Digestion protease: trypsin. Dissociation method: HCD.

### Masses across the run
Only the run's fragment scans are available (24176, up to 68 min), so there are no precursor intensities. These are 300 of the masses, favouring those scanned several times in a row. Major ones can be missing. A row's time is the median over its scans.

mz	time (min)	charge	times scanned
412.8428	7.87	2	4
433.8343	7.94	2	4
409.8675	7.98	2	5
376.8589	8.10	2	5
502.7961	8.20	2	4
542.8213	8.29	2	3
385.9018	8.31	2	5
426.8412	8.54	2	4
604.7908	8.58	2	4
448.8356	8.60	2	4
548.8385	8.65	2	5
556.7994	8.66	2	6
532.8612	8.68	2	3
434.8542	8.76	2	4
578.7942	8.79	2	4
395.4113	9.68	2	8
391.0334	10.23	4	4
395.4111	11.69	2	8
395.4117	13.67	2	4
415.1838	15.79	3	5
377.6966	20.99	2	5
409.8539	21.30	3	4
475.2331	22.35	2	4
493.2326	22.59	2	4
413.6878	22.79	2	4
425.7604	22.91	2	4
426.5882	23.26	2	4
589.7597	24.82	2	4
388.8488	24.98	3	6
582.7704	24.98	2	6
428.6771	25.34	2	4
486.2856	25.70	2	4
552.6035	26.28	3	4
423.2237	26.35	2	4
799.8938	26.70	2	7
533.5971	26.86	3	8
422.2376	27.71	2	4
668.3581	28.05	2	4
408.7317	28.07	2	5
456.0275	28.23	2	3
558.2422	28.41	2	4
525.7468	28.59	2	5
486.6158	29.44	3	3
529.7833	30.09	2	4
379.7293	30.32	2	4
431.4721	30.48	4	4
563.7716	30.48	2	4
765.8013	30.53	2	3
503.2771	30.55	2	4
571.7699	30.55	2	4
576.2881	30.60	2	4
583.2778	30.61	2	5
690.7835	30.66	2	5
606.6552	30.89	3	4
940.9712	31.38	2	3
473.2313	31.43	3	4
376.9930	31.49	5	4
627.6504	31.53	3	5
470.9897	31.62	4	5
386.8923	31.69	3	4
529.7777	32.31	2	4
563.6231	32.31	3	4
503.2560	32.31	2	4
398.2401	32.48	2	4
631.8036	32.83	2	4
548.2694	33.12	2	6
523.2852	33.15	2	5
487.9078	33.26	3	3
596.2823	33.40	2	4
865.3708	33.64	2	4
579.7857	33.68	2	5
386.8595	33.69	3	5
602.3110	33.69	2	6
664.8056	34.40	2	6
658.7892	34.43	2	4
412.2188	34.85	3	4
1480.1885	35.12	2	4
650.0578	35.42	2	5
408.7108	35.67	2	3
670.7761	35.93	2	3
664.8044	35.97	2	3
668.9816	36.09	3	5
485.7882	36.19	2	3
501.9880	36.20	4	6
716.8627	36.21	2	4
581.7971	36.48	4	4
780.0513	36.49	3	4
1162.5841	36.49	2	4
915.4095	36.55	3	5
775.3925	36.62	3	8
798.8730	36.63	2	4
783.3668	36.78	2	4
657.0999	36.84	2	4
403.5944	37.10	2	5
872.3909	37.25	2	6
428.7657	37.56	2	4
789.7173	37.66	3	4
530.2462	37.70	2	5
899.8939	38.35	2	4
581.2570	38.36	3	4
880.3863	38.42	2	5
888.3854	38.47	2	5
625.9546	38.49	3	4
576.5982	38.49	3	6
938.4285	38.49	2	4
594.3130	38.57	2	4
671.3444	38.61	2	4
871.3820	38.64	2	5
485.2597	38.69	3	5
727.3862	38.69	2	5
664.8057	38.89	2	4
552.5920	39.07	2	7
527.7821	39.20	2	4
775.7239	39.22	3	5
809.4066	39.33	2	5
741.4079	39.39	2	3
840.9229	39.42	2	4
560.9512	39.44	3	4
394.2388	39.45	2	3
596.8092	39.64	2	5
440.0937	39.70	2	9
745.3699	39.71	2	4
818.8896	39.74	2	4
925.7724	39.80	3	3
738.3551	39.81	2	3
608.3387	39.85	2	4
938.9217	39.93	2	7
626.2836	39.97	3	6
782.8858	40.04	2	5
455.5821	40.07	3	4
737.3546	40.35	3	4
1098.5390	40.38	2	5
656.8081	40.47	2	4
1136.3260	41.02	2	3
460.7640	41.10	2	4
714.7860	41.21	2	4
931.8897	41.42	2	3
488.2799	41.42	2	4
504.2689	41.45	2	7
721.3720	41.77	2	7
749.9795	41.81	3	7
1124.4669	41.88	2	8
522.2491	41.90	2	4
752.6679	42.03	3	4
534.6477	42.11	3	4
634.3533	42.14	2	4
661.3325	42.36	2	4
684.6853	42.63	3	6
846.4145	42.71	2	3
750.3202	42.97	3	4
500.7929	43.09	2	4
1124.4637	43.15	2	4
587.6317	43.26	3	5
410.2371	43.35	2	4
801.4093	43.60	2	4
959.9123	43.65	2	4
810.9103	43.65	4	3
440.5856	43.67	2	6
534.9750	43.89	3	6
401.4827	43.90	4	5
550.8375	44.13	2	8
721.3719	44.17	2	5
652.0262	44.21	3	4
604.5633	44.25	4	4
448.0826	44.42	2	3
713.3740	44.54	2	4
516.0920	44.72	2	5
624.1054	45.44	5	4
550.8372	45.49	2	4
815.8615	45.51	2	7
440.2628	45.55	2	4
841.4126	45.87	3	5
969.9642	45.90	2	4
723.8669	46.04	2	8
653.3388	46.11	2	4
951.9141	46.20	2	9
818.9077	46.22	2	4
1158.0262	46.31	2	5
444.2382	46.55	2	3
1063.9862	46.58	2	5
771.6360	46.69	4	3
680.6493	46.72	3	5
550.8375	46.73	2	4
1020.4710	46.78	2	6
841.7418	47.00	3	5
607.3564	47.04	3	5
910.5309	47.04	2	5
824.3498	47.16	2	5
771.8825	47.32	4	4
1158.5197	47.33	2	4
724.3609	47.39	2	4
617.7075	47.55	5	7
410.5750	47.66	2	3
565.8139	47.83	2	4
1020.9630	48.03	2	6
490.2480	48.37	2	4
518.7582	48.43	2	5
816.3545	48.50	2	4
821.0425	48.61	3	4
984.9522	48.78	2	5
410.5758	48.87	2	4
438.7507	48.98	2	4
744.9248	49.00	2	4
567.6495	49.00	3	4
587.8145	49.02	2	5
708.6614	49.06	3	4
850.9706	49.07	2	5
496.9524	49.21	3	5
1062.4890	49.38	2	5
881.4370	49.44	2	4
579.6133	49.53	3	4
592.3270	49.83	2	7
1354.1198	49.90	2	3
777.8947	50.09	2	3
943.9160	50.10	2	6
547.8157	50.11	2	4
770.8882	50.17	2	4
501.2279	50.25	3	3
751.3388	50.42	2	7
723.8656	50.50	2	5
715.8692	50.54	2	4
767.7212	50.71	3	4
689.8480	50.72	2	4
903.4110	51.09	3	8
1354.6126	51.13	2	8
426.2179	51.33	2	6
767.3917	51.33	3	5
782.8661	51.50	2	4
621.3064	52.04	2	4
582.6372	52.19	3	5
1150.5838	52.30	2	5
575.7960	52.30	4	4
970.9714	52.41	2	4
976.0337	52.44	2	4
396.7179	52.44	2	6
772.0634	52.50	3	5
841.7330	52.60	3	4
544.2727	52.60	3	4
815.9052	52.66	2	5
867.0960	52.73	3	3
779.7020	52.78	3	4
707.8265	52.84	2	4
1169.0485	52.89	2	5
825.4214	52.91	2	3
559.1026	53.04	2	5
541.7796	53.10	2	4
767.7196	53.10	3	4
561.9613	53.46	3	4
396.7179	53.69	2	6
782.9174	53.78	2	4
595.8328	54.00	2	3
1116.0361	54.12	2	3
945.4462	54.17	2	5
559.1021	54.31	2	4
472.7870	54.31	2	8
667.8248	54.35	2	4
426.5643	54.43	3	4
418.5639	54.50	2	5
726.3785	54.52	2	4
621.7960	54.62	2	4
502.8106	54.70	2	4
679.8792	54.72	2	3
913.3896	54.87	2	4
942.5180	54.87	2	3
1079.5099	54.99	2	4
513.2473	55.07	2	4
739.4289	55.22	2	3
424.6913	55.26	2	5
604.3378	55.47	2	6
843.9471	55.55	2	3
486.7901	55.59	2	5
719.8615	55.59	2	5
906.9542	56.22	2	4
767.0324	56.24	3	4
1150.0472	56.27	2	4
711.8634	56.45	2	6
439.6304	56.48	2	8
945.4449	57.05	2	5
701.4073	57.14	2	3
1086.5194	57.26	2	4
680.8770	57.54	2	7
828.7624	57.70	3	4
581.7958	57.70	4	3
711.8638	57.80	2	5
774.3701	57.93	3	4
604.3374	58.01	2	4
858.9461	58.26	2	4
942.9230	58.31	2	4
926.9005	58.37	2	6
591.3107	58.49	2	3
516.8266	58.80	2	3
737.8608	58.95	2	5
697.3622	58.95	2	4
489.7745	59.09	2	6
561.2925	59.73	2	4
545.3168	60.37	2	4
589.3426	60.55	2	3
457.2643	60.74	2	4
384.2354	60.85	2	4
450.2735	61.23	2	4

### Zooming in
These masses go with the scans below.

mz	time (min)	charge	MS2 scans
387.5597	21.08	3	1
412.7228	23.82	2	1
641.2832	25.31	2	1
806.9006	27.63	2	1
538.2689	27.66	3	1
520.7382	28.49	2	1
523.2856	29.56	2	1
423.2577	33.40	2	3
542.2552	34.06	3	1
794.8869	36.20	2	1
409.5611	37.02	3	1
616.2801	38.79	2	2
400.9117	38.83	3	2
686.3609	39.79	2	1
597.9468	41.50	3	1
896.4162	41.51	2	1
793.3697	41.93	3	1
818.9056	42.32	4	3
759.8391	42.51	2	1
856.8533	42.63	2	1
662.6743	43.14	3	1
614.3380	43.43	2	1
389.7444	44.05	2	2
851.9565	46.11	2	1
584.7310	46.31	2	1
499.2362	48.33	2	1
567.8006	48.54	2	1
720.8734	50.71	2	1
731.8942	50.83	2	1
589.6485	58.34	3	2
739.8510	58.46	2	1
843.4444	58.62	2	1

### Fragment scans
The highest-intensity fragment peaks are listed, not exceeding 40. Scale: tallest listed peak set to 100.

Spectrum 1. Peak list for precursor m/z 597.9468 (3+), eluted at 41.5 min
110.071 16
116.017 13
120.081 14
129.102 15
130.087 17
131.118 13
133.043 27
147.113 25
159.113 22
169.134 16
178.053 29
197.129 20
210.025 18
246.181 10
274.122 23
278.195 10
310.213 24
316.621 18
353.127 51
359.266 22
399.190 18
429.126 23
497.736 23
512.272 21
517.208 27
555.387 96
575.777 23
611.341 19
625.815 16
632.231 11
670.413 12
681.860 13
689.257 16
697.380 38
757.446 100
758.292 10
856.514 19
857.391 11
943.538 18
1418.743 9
Best hit: LC[Carbamidomethyl]NEDGC[Carbamidomethyl]SVSDPVLVK (99%)
Ion assignments: y1-H2O (129.10), y1-NH3 (130.09), imm. C(cam) (133.04), y1 (147.11), int. PV-CO (169.13), int. PV (197.13), y2 (246.18), b2 (274.12), y5++ (278.20), int. PVL (310.21), y3 (359.27), int. VSDP (399.19), b4 (517.21), y5 (555.39), b5 (632.23), y6 (670.41), b6 (689.26), y7 (757.45), y8 (856.51), y9 (943.54)

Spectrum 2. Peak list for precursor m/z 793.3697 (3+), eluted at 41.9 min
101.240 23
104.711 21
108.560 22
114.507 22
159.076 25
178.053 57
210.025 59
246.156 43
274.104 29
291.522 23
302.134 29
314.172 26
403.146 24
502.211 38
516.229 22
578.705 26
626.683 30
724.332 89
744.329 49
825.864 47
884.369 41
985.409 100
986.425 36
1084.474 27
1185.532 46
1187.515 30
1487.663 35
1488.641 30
Best hit: VSDAEIIYGSSATVTC[Carbamidomethyl]PEHDAR (90%)
Ion assignments: int. SA (159.08), y2 (246.16), int. SDA (274.10), b3 (302.13), int. AEI (314.17), int. SDAE (403.15), b5 (502.21), y6 (724.33), y14++ (744.33), y15++ (825.86), y7 (884.37), y8 (985.41), y9 (1084.47), y10 (1185.53), y14 (1487.66)

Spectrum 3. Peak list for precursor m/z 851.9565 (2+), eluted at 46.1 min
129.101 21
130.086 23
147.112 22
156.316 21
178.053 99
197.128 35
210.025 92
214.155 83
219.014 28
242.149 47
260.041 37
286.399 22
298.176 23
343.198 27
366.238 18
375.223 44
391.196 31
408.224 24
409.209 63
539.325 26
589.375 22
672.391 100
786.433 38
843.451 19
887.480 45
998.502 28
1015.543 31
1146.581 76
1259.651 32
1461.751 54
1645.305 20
Best hit: QITTLMQTNPSIVEK (99%)
Ion assignments: y1-H2O (129.10), y1-NH3 (130.09), y1 (147.11), a2 (214.16), b2 (242.15), int. PSI (298.18), b3 (343.20), y3 (375.22), b5-H2O (539.33), y6 (672.39), y7 (786.43), precursor-NH3++ (843.45), y8 (887.48), y9-NH3 (998.50), y9 (1015.54), y10 (1146.58), y11 (1259.65), y13 (1461.75)

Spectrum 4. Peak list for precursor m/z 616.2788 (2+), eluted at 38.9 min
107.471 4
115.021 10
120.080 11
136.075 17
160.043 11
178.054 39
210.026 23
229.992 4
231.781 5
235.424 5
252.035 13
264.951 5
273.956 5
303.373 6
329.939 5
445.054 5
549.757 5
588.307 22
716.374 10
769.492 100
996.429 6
Best hit: unknown

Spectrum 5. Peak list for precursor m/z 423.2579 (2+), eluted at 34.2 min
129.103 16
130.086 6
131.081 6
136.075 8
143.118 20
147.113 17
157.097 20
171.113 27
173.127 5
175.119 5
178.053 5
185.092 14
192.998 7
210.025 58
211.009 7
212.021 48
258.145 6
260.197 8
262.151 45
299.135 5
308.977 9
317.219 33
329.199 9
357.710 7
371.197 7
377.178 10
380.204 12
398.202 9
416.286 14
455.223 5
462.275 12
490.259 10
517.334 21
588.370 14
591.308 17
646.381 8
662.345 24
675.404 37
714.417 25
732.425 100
Best hit: LGSATVGLK (99%)
Ion assignments: y1-H2O (129.10), y1-NH3 (130.09), a2 (143.12), y1 (147.11), int. VG (157.10), b2 (171.11), b3 (258.15), y2 (260.20), y3 (317.22), y7-H2O++ (329.20), y8-H2O++ (357.71), y4 (416.29), y5 (517.33), y6 (588.37), y7 (675.40), y8-H2O (714.42), y8 (732.43)

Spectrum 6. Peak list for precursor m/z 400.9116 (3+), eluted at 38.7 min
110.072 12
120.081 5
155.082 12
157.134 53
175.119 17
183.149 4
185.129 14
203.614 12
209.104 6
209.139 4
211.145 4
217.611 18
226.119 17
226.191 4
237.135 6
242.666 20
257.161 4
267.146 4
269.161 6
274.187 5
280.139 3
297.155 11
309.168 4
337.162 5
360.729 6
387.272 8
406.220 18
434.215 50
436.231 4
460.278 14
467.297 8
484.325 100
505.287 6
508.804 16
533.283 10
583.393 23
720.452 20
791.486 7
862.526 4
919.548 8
Best hit: ALPGAAHVPLVR (99%)
Ion assignments: imm. H (110.07), int. PG (155.08), a2 (157.13), y1 (175.12), int. LP-CO (183.15), b2 (185.13), int. AH (209.10), int. HV-CO (209.14), int. LP (211.15), int. PGA (226.12), int. HV (237.14), y4++ (242.67), y2-NH3 (257.16), y2 (274.19), int. AAH (280.14), int. PGAA (297.16), int. GAAH (337.16), y6++ (360.73), y3 (387.27), int. PGAAH (434.22), y9++ (460.28), y4-NH3 (467.30), y4 (484.33), y10++ (508.80), int. PGAAHV (533.28), y5 (583.39), y6 (720.45), y7 (791.49), y8 (862.53), y9 (919.55)

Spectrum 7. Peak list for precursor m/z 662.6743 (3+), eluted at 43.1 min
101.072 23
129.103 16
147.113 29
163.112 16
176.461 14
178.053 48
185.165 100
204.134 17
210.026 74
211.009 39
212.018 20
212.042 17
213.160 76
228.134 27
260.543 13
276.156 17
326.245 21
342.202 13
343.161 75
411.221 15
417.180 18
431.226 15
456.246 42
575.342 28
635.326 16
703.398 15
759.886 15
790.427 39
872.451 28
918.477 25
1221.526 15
Best hit: LNDLIQQNEQSQSLVEK (99%)
Ion assignments: imm. Q (101.07), y1-H2O (129.10), y1 (147.11), b2 (228.13), y2 (276.16), int. DLI (342.20), b3 (343.16), b4 (456.25), y5 (575.34), y6 (703.40), y7 (790.43), y8 (918.48)

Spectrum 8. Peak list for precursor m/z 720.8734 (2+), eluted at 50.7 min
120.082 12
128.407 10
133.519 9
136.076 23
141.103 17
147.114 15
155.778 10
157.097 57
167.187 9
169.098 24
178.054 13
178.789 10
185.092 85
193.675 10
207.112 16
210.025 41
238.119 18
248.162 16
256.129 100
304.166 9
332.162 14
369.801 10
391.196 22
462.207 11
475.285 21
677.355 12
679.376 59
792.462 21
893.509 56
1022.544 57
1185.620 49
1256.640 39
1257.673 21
Best hit: SPAYETLGFNLTK (99%)
Ion assignments: imm. F (120.08), imm. Y (136.08), int. PA-CO (141.10), y1 (147.11), a2 (157.10), int. PA (169.10), b2 (185.09), b3-H2O (238.12), y2 (248.16), b3 (256.13), int. PAY (332.16), y4 (475.29), y12++ (677.36), y6 (679.38), y7 (792.46), y8 (893.51), y9 (1022.54), y10 (1185.62), y11 (1256.64)

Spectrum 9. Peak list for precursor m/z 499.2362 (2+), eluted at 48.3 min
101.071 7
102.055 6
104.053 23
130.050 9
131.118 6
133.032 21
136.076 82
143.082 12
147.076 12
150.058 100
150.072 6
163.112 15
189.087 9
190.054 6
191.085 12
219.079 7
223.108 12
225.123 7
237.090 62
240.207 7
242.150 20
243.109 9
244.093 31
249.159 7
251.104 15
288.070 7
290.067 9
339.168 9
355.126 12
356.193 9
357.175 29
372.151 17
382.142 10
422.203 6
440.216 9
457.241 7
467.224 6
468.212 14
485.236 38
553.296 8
Best hit: IQNEIYSM (99%)
Ion assignments: imm. Q (101.07), imm. E (102.06), imm. M (104.05), imm. Y (136.08), y1 (150.06), y2-H2O (219.08), int. YS-CO (223.11), b2-NH3 (225.12), y2 (237.09), b2 (242.15), int. QN (243.11), int. NE (244.09), int. YS (251.10), b3-NH3 (339.17), b3 (356.19), int. NEI (357.18), int. QNE (372.15), y3-H2O (382.14), a4 (457.24), b4-H2O (467.22), b4-NH3 (468.21), b4 (485.24)

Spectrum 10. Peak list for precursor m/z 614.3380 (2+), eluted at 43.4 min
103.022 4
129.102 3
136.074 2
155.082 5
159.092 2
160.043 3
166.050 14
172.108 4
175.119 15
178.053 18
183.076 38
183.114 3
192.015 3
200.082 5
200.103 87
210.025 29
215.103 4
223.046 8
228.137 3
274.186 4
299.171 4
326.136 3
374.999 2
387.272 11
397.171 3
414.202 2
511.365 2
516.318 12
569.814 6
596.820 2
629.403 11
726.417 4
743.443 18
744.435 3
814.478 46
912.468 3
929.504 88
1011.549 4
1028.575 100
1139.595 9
Best hit: AQVDANLELVR (99%)
Ion assignments: a2 (172.11), y1 (175.12), b2-NH3 (183.08), b2 (200.10), int. VD (215.10), int. QV (228.14), y2 (274.19), b3 (299.17), y3 (387.27), b4-NH3 (397.17), b4 (414.20), y4 (516.32), y10-H2O++ (569.81), y5 (629.40), y6-NH3 (726.42), y6 (743.44), y7 (814.48), y8-NH3 (912.47), y8 (929.50), y9-NH3 (1011.55), y9 (1028.58), y10-NH3 (1139.60)

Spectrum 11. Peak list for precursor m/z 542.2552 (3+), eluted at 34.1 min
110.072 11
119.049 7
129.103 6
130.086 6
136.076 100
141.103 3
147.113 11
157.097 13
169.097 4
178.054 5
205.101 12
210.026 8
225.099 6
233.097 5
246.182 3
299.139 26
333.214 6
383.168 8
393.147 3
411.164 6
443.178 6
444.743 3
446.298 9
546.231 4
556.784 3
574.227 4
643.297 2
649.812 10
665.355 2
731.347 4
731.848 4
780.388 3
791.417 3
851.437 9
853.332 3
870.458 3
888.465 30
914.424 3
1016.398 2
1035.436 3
Best hit: YYGESHPTEDISVK (99%)
Ion assignments: imm. H (110.07), y1-H2O (129.10), y1-NH3 (130.09), imm. Y (136.08), y1 (147.11), int. SH (225.10), y2 (246.18), a2 (299.14), y3 (333.21), int. GESH (411.16), int. PTED (443.18), y8++ (444.74), y4 (446.30), y10++ (556.78), int. PTEDIS (643.30), y12++ (649.81), y13++ (731.35), y13++ isotope (731.85), y7 (791.42), y8-H2O (870.46), y8 (888.47)

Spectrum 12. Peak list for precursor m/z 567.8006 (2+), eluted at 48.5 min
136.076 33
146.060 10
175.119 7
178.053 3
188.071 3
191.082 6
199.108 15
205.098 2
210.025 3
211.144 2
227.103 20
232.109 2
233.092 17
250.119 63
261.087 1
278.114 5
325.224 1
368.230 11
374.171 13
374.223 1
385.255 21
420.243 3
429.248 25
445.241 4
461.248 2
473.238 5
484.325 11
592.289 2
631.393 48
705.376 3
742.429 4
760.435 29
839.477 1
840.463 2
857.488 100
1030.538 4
Best hit: NYPEFVPLR (99%)
Ion assignments: imm. Y (136.08), y1 (175.12), int. PE-CO (199.11), int. PL (211.14), int. PE (227.10), a2 (250.12), b2-NH3 (261.09), b2 (278.11), y3-NH3 (368.23), int. PEF (374.17), y3 (385.26), y7-H2O++ (420.24), y7++ (429.25), int. PEFV (473.24), y4 (484.33), y5 (631.39), y6-H2O (742.43), y6 (760.44), y7-H2O (839.48), y7-NH3 (840.46), y7 (857.49)

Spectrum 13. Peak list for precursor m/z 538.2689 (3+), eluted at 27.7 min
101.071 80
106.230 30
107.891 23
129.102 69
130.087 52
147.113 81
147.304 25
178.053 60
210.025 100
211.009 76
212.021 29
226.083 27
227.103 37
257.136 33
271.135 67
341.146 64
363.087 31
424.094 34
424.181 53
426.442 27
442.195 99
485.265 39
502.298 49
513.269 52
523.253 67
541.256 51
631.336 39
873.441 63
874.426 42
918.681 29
Best hit: PENTVAQNQEQQVK (99%)
Ion assignments: imm. Q (101.07), y1-H2O (129.10), y1-NH3 (130.09), y1 (147.11), b2 (227.10), b3 (341.15), b4-H2O (424.18), b4 (442.20), y4 (502.30), a5 (513.27), b5-H2O (523.25), b5 (541.26), y5 (631.34), y7 (873.44)

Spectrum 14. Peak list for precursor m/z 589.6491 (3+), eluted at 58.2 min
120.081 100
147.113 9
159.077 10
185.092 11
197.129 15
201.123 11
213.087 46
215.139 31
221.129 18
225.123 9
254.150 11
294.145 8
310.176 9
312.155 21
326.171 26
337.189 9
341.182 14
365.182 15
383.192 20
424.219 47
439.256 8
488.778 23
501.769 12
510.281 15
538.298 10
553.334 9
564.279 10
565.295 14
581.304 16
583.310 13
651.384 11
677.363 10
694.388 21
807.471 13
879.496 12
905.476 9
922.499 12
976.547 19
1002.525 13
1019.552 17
Best hit: ELSAVTFPDIIR[Deamidated]NYK (90%)
Ion assignments: imm. F (120.08), y1 (147.11), int. SA (159.08), int. PD-CO (185.09), int. LS (201.12), int. PD (213.09), a2 (215.14), b2-H2O (225.12), y2 (310.18), b3-H2O (312.16), int. PDI (326.17), b4-H2O (383.19), y3 (424.22), int. PDII (439.26), y8-NH3++ (501.77), y8++ (510.28), y4-NH3 (564.28), y4 (581.30), b6-H2O (583.31), y5-NH3 (677.36), y5 (694.39), y6 (807.47), y7-NH3 (905.48), y7 (922.50), y8-NH3 (1002.53), y8 (1019.55)

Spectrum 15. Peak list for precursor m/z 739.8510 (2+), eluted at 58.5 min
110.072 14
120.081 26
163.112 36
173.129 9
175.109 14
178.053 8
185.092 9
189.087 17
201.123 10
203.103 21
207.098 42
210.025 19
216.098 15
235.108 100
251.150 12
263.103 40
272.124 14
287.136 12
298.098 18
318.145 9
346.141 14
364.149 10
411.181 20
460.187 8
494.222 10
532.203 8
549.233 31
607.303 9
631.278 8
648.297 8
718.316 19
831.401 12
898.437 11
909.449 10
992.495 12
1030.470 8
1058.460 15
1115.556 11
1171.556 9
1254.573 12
Best hit: DFTNAVIHC[Carbamidomethyl]LTTS (99%)
Ion assignments: imm. H (110.07), imm. F (120.08), int. TT-CO (175.11), int. TT-H2O (185.09), y2-H2O (189.09), int. TT (203.10), y2 (207.10), int. TN (216.10), a2 (235.11), int. IH (251.15), b2 (263.10), int. TNA (287.14), int. HC[Carbamidomethyl] (298.10), b3-H2O (346.14), b3 (364.15), int. IHC[Carbamidomethyl] (411.18), b4-H2O (460.19), b5-NH3 (532.20), b5 (549.23), b6-NH3 (631.28), b6 (648.30), y6 (718.32), y7 (831.40), b8 (898.44), a9 (1030.47), b9 (1058.46), y10 (1115.56), b10 (1171.56)

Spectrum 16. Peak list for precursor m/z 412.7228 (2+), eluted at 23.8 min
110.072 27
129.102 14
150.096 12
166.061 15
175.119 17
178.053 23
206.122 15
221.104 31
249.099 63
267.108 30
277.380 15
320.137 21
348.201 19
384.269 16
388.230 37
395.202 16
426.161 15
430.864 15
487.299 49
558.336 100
Best hit: EHAVAAAR (99%)
Ion assignments: imm. H (110.07), y1 (175.12), b2-H2O (249.10), b2 (267.11), b3-H2O (320.14), y7++ (348.20), y4 (388.23), y5 (487.30), y6 (558.34)

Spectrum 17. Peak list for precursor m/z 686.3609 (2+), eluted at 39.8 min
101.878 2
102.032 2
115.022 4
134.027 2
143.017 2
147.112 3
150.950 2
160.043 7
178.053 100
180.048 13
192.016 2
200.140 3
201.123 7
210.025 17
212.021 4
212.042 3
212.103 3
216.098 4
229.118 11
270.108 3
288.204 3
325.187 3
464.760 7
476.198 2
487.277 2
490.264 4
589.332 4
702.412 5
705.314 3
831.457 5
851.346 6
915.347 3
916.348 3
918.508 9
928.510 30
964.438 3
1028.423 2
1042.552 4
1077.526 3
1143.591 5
Best hit: VETNPELVSVER (99%)
Ion assignments: a2 (201.12), b2 (229.12), y8++ (464.76), y4 (490.26), y5 (589.33), y6 (702.41), y7 (831.46), y8 (928.51), y9 (1042.55), y10 (1143.59)

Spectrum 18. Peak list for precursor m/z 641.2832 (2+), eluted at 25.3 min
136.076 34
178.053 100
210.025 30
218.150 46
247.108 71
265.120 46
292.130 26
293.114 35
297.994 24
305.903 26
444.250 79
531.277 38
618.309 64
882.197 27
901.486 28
Best hit: EYENQSSPEAK (99%)
Ion assignments: imm. Y (136.08), y2 (218.15), a2 (265.12), b2 (293.11), y4 (444.25), y5 (531.28), y6 (618.31)

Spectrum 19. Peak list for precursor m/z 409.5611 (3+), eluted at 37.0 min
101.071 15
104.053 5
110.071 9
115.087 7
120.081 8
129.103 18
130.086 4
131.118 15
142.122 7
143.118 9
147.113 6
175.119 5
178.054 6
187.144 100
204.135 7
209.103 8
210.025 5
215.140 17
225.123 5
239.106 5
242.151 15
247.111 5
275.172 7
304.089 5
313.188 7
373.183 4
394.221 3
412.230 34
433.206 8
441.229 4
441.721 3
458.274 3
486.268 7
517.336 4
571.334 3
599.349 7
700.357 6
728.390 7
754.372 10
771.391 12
Best hit: TILQAMR[Deamidated]HAGK (90%)
Ion assignments: imm. Q (101.07), imm. M (104.05), imm. H (110.07), y1-H2O (129.10), y1-NH3 (130.09), y1 (147.11), a2 (187.14), y2 (204.14), int. HA (209.10), b2 (215.14), int. LQ (242.15), y3 (275.17), int. LQA (313.19), y4-H2O (394.22), y4 (412.23), y8-NH3++ (441.72), y6 (700.36), y7-NH3 (754.37), y7 (771.39)

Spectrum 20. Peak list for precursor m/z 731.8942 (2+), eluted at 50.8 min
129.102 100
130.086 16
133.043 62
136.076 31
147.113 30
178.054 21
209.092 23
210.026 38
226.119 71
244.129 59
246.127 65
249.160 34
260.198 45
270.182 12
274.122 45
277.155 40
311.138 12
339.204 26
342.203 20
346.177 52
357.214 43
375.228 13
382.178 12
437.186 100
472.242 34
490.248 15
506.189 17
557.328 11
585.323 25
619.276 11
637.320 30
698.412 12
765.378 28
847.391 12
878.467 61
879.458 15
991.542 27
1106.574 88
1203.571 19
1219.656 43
Best hit: DKIDIIQFDDIK (99%)
Ion assignments: y1-H2O (129.10), y1-NH3 (130.09), y1 (147.11), b2-H2O (226.12), b2 (244.13), y2 (260.20), b3-H2O (339.20), int. IDI (342.20), b3 (357.21), y3 (375.23), b4 (472.24), y4 (490.25), int. QFDD (506.19), a5 (557.33), b5 (585.32), y5 (637.32), b6 (698.41), y6 (765.38), y7 (878.47), y8 (991.54), y9 (1106.57), b10 (1203.57), y10 (1219.66)

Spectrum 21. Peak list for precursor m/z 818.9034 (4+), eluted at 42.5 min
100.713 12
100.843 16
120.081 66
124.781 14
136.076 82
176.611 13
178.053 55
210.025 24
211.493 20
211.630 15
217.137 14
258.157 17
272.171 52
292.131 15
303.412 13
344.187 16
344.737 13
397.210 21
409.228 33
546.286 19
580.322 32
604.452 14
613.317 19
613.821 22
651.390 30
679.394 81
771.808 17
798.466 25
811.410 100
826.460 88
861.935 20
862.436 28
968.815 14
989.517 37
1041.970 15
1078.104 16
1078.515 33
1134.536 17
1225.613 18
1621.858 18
Best hit: no peptide assigned

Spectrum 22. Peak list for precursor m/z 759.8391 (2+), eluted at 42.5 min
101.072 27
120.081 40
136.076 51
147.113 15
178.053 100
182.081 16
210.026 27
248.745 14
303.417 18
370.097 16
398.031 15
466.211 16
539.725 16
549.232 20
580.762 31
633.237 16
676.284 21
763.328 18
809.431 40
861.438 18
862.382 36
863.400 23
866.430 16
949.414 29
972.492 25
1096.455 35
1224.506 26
Best hit: FC[Carbamidomethyl]RPDSVSM[Oxidation]QLY (99%)
Ion assignments: imm. Q (101.07), imm. F (120.08), imm. Y (136.08), y1 (182.08), b9-H2O++ (539.73), b5 (676.28), b7 (862.38), b8 (949.41), b9 (1096.46), b10 (1224.51)

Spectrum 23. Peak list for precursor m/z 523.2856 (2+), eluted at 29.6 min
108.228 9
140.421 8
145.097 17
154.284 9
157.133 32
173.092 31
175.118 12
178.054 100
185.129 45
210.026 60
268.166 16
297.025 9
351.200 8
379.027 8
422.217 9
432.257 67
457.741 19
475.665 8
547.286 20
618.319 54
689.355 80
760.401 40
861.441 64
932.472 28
Best hit: IATAAADGTVR (99%)
Ion assignments: int. AT-CO (145.10), a2 (157.13), int. AT (173.09), y1 (175.12), b2 (185.13), b3-H2O (268.17), y9-H2O++ (422.22), y4 (432.26), y10-H2O++ (457.74), y5 (547.29), y6 (618.32), y7 (689.36), y8 (760.40), y9 (861.44), y10 (932.47)

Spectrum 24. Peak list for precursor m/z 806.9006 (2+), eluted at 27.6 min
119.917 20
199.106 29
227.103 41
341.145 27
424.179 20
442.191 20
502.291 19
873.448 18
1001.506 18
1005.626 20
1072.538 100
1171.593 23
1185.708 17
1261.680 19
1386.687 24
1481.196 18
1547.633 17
Same neutral mass as scan 13, at another charge and at about the same time. Shared peaks include scan 13's b2, b3, b4, y4 and y7.
Best hit: PENTVAQNQEQQVK (99%)
Ion assignments: a2 (199.11), b2 (227.10), b3 (341.15), b4-H2O (424.18), b4 (442.19), y4 (502.29), y7 (873.45), y8 (1001.51), y9 (1072.54), y10 (1171.59), y12 (1386.69)

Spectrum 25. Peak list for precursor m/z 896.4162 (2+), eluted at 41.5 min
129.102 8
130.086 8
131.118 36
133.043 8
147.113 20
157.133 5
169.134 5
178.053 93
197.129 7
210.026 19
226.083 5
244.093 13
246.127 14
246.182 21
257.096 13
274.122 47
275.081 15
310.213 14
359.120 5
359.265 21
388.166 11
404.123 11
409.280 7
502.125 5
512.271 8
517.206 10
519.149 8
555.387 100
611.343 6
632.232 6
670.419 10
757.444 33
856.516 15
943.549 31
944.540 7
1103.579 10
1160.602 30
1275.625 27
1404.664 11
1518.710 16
The same neutral mass as scan 1, in a different charge state and at about the same time. The peaks in common include that scan's y1, y2, y3, y5, y6, y7, y8 and y9.
Best hit: LC[Carbamidomethyl]NEDGC[Carbamidomethyl]SVSDPVLVK (99%)
Ion assignments: y1-H2O (129.10), y1-NH3 (130.09), imm. C(cam) (133.04), y1 (147.11), int. PV-CO (169.13), int. PV (197.13), int. NE-H2O (226.08), int. NE (244.09), a2 (246.13), y2 (246.18), b2 (274.12), int. C[Carbamidomethyl]N (275.08), int. PVL (310.21), int. NED (359.12), y3 (359.27), b3 (388.17), int. C[Carbamidomethyl]NE (404.12), int. PVLV (409.28), b4 (517.21), int. C[Carbamidomethyl]NED (519.15), y5 (555.39), b5 (632.23), y6 (670.42), y7 (757.44), y8 (856.52), y9 (943.55), y10 (1103.58), y11 (1160.60), y12 (1275.63), y13 (1404.66), y14 (1518.71)

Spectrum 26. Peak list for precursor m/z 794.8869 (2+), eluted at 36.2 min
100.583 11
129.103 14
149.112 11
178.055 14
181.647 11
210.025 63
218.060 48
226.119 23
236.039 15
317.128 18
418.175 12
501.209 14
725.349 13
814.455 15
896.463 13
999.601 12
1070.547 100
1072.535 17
Best hit: GC[Carbamidomethyl]VTTPEEGLQAAQK (90%)
Ion assignments: y1-H2O (129.10), b2 (218.06), b3 (317.13), b4 (418.18), b5-H2O (501.21), y10 (1070.55)

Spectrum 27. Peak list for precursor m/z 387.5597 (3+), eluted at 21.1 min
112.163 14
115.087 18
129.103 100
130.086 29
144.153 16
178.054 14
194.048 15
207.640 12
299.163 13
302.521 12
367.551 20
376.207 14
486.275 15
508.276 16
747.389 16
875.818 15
Best hit: KIATATISEAR (50%) / something unlisted (50%)
Ion assignments: b4++ (207.64), y10-NH3++ (508.28), y7 (747.39)

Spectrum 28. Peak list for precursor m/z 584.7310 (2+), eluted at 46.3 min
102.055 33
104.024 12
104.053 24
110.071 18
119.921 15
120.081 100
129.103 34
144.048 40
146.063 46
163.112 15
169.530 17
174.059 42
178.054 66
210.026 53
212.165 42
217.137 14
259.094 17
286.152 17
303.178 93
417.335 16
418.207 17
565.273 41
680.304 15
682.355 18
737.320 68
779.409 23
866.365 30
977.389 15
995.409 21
Best hit: [Acetyl]-MEEGDFDQR (99%)
Ion assignments: imm. E (102.06), imm. M (104.05), imm. F (120.08), a1 (146.06), b1 (174.06), int. EE (259.09), y2-NH3 (286.15), y2 (303.18), y3 (418.21), y4 (565.27), y5 (680.30), y6 (737.32), y7 (866.37), y8-H2O (977.39), y8 (995.41)

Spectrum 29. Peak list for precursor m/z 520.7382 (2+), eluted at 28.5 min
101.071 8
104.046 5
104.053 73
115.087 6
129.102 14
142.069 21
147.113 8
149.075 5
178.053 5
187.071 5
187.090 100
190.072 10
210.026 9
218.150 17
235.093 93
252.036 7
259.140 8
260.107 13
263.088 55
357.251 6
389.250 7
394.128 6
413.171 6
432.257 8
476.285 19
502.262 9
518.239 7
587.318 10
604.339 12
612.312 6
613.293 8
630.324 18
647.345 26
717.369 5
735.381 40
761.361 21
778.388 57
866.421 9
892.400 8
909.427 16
Best hit: MMMQSGR[Deamidated]AK (90%)
Ion assignments: imm. Q (101.07), imm. M (104.05), y1-H2O (129.10), y1 (147.11), y2 (218.15), a2 (235.09), int. MQ (260.11), b2 (263.09), b3 (394.13), y4 (432.26), y5-NH3 (502.26), y6-NH3 (630.32), y6 (647.35), y7-NH3 (761.36), y7 (778.39), y8-NH3 (892.40), y8 (909.43)

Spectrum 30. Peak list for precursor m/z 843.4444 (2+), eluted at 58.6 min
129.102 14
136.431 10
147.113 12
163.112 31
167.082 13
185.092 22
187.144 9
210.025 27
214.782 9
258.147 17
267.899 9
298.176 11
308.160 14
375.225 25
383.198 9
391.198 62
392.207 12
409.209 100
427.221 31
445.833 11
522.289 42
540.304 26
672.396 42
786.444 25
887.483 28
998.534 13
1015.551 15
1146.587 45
Compared with scan 3, the neutral mass is about 17.02 Da lighter. The peaks in common include that scan's y1, y3, y6, y7, y8, y9 and y10.
Best hit: [Gln->pyro-Glu]-QITTLMQTNPSIVEK (99%)
Ion assignments: y1-H2O (129.10), y1 (147.11), int. PS-H2O (167.08), int. PS (185.09), y2-H2O (258.15), a3 (298.18), b3-H2O (308.16), y3 (375.23), b4-H2O (409.21), b4 (427.22), b5-H2O (522.29), b5 (540.30), y6 (672.40), y7 (786.44), y8 (887.48), y9 (1015.55), y10 (1146.59)

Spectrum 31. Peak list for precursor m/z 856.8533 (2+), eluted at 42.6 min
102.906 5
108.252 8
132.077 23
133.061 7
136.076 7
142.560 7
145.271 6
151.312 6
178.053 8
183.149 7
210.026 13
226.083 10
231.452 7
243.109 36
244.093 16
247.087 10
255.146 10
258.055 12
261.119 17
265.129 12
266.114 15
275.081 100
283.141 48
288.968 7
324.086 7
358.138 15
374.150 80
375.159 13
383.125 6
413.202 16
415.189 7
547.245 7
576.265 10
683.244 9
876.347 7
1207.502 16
Best hit: NC[Carbamidomethyl]VPISDYGC[Carbamidomethyl]TANQN (90%)
Ion assignments: y1 (133.06), imm. Y (136.08), y2-H2O (243.11), y2-NH3 (244.09), a2 (247.09), b2-NH3 (258.06), y2 (261.12), b2 (275.08), y3-NH3 (358.14), b3 (374.15), y3 (375.16), int. PISD (413.20), y5 (547.25), int. PISDY (576.27)

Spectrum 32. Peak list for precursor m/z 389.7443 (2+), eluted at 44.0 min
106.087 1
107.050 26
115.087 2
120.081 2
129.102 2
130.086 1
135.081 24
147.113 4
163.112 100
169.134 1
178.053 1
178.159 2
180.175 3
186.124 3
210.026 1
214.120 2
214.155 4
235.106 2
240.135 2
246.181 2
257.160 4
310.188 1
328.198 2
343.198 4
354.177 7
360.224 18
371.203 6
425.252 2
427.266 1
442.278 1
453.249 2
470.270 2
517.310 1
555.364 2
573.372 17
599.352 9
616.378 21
Best hit: no reliable match

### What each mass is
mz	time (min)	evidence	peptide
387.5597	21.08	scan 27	KIATATISEAR (only a guess)
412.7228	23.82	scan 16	EHAVAAAR
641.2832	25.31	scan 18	EYENQSSPEAK
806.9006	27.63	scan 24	PENTVAQNQEQQVK
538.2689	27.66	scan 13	PENTVAQNQEQQVK
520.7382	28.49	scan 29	MMMQSGR[Deamidated]AK
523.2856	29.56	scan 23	IATAAADGTVR
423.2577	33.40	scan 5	LGSATVGLK
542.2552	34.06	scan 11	YYGESHPTEDISVK
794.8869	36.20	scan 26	GC[Carbamidomethyl]VTTPEEGLQAAQK
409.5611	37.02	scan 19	TILQAMR[Deamidated]HAGK
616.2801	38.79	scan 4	unassigned
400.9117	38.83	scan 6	ALPGAAHVPLVR
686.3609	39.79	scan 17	VETNPELVSVER
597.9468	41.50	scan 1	LC[Carbamidomethyl]NEDGC[Carbamidomethyl]SVSDPVLVK
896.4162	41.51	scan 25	LC[Carbamidomethyl]NEDGC[Carbamidomethyl]SVSDPVLVK
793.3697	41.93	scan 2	VSDAEIIYGSSATVTC[Carbamidomethyl]PEHDAR
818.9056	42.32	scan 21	unassigned
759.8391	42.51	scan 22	FC[Carbamidomethyl]RPDSVSM[Oxidation]QLY
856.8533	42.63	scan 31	NC[Carbamidomethyl]VPISDYGC[Carbamidomethyl]TANQN
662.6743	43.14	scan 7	LNDLIQQNEQSQSLVEK
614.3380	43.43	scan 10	AQVDANLELVR
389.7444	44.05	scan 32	unassigned
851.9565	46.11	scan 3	QITTLMQTNPSIVEK
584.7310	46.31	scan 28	[Acetyl]-MEEGDFDQR
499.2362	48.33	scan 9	IQNEIYSM
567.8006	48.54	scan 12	NYPEFVPLR
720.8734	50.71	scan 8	SPAYETLGFNLTK
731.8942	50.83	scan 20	DKIDIIQFDDIK
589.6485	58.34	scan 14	ELSAVTFPDIIR[Deamidated]NYK
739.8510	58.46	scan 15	DFTNAVIHC[Carbamidomethyl]LTTS
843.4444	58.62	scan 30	[Gln->pyro-Glu]-QITTLMQTNPSIVEK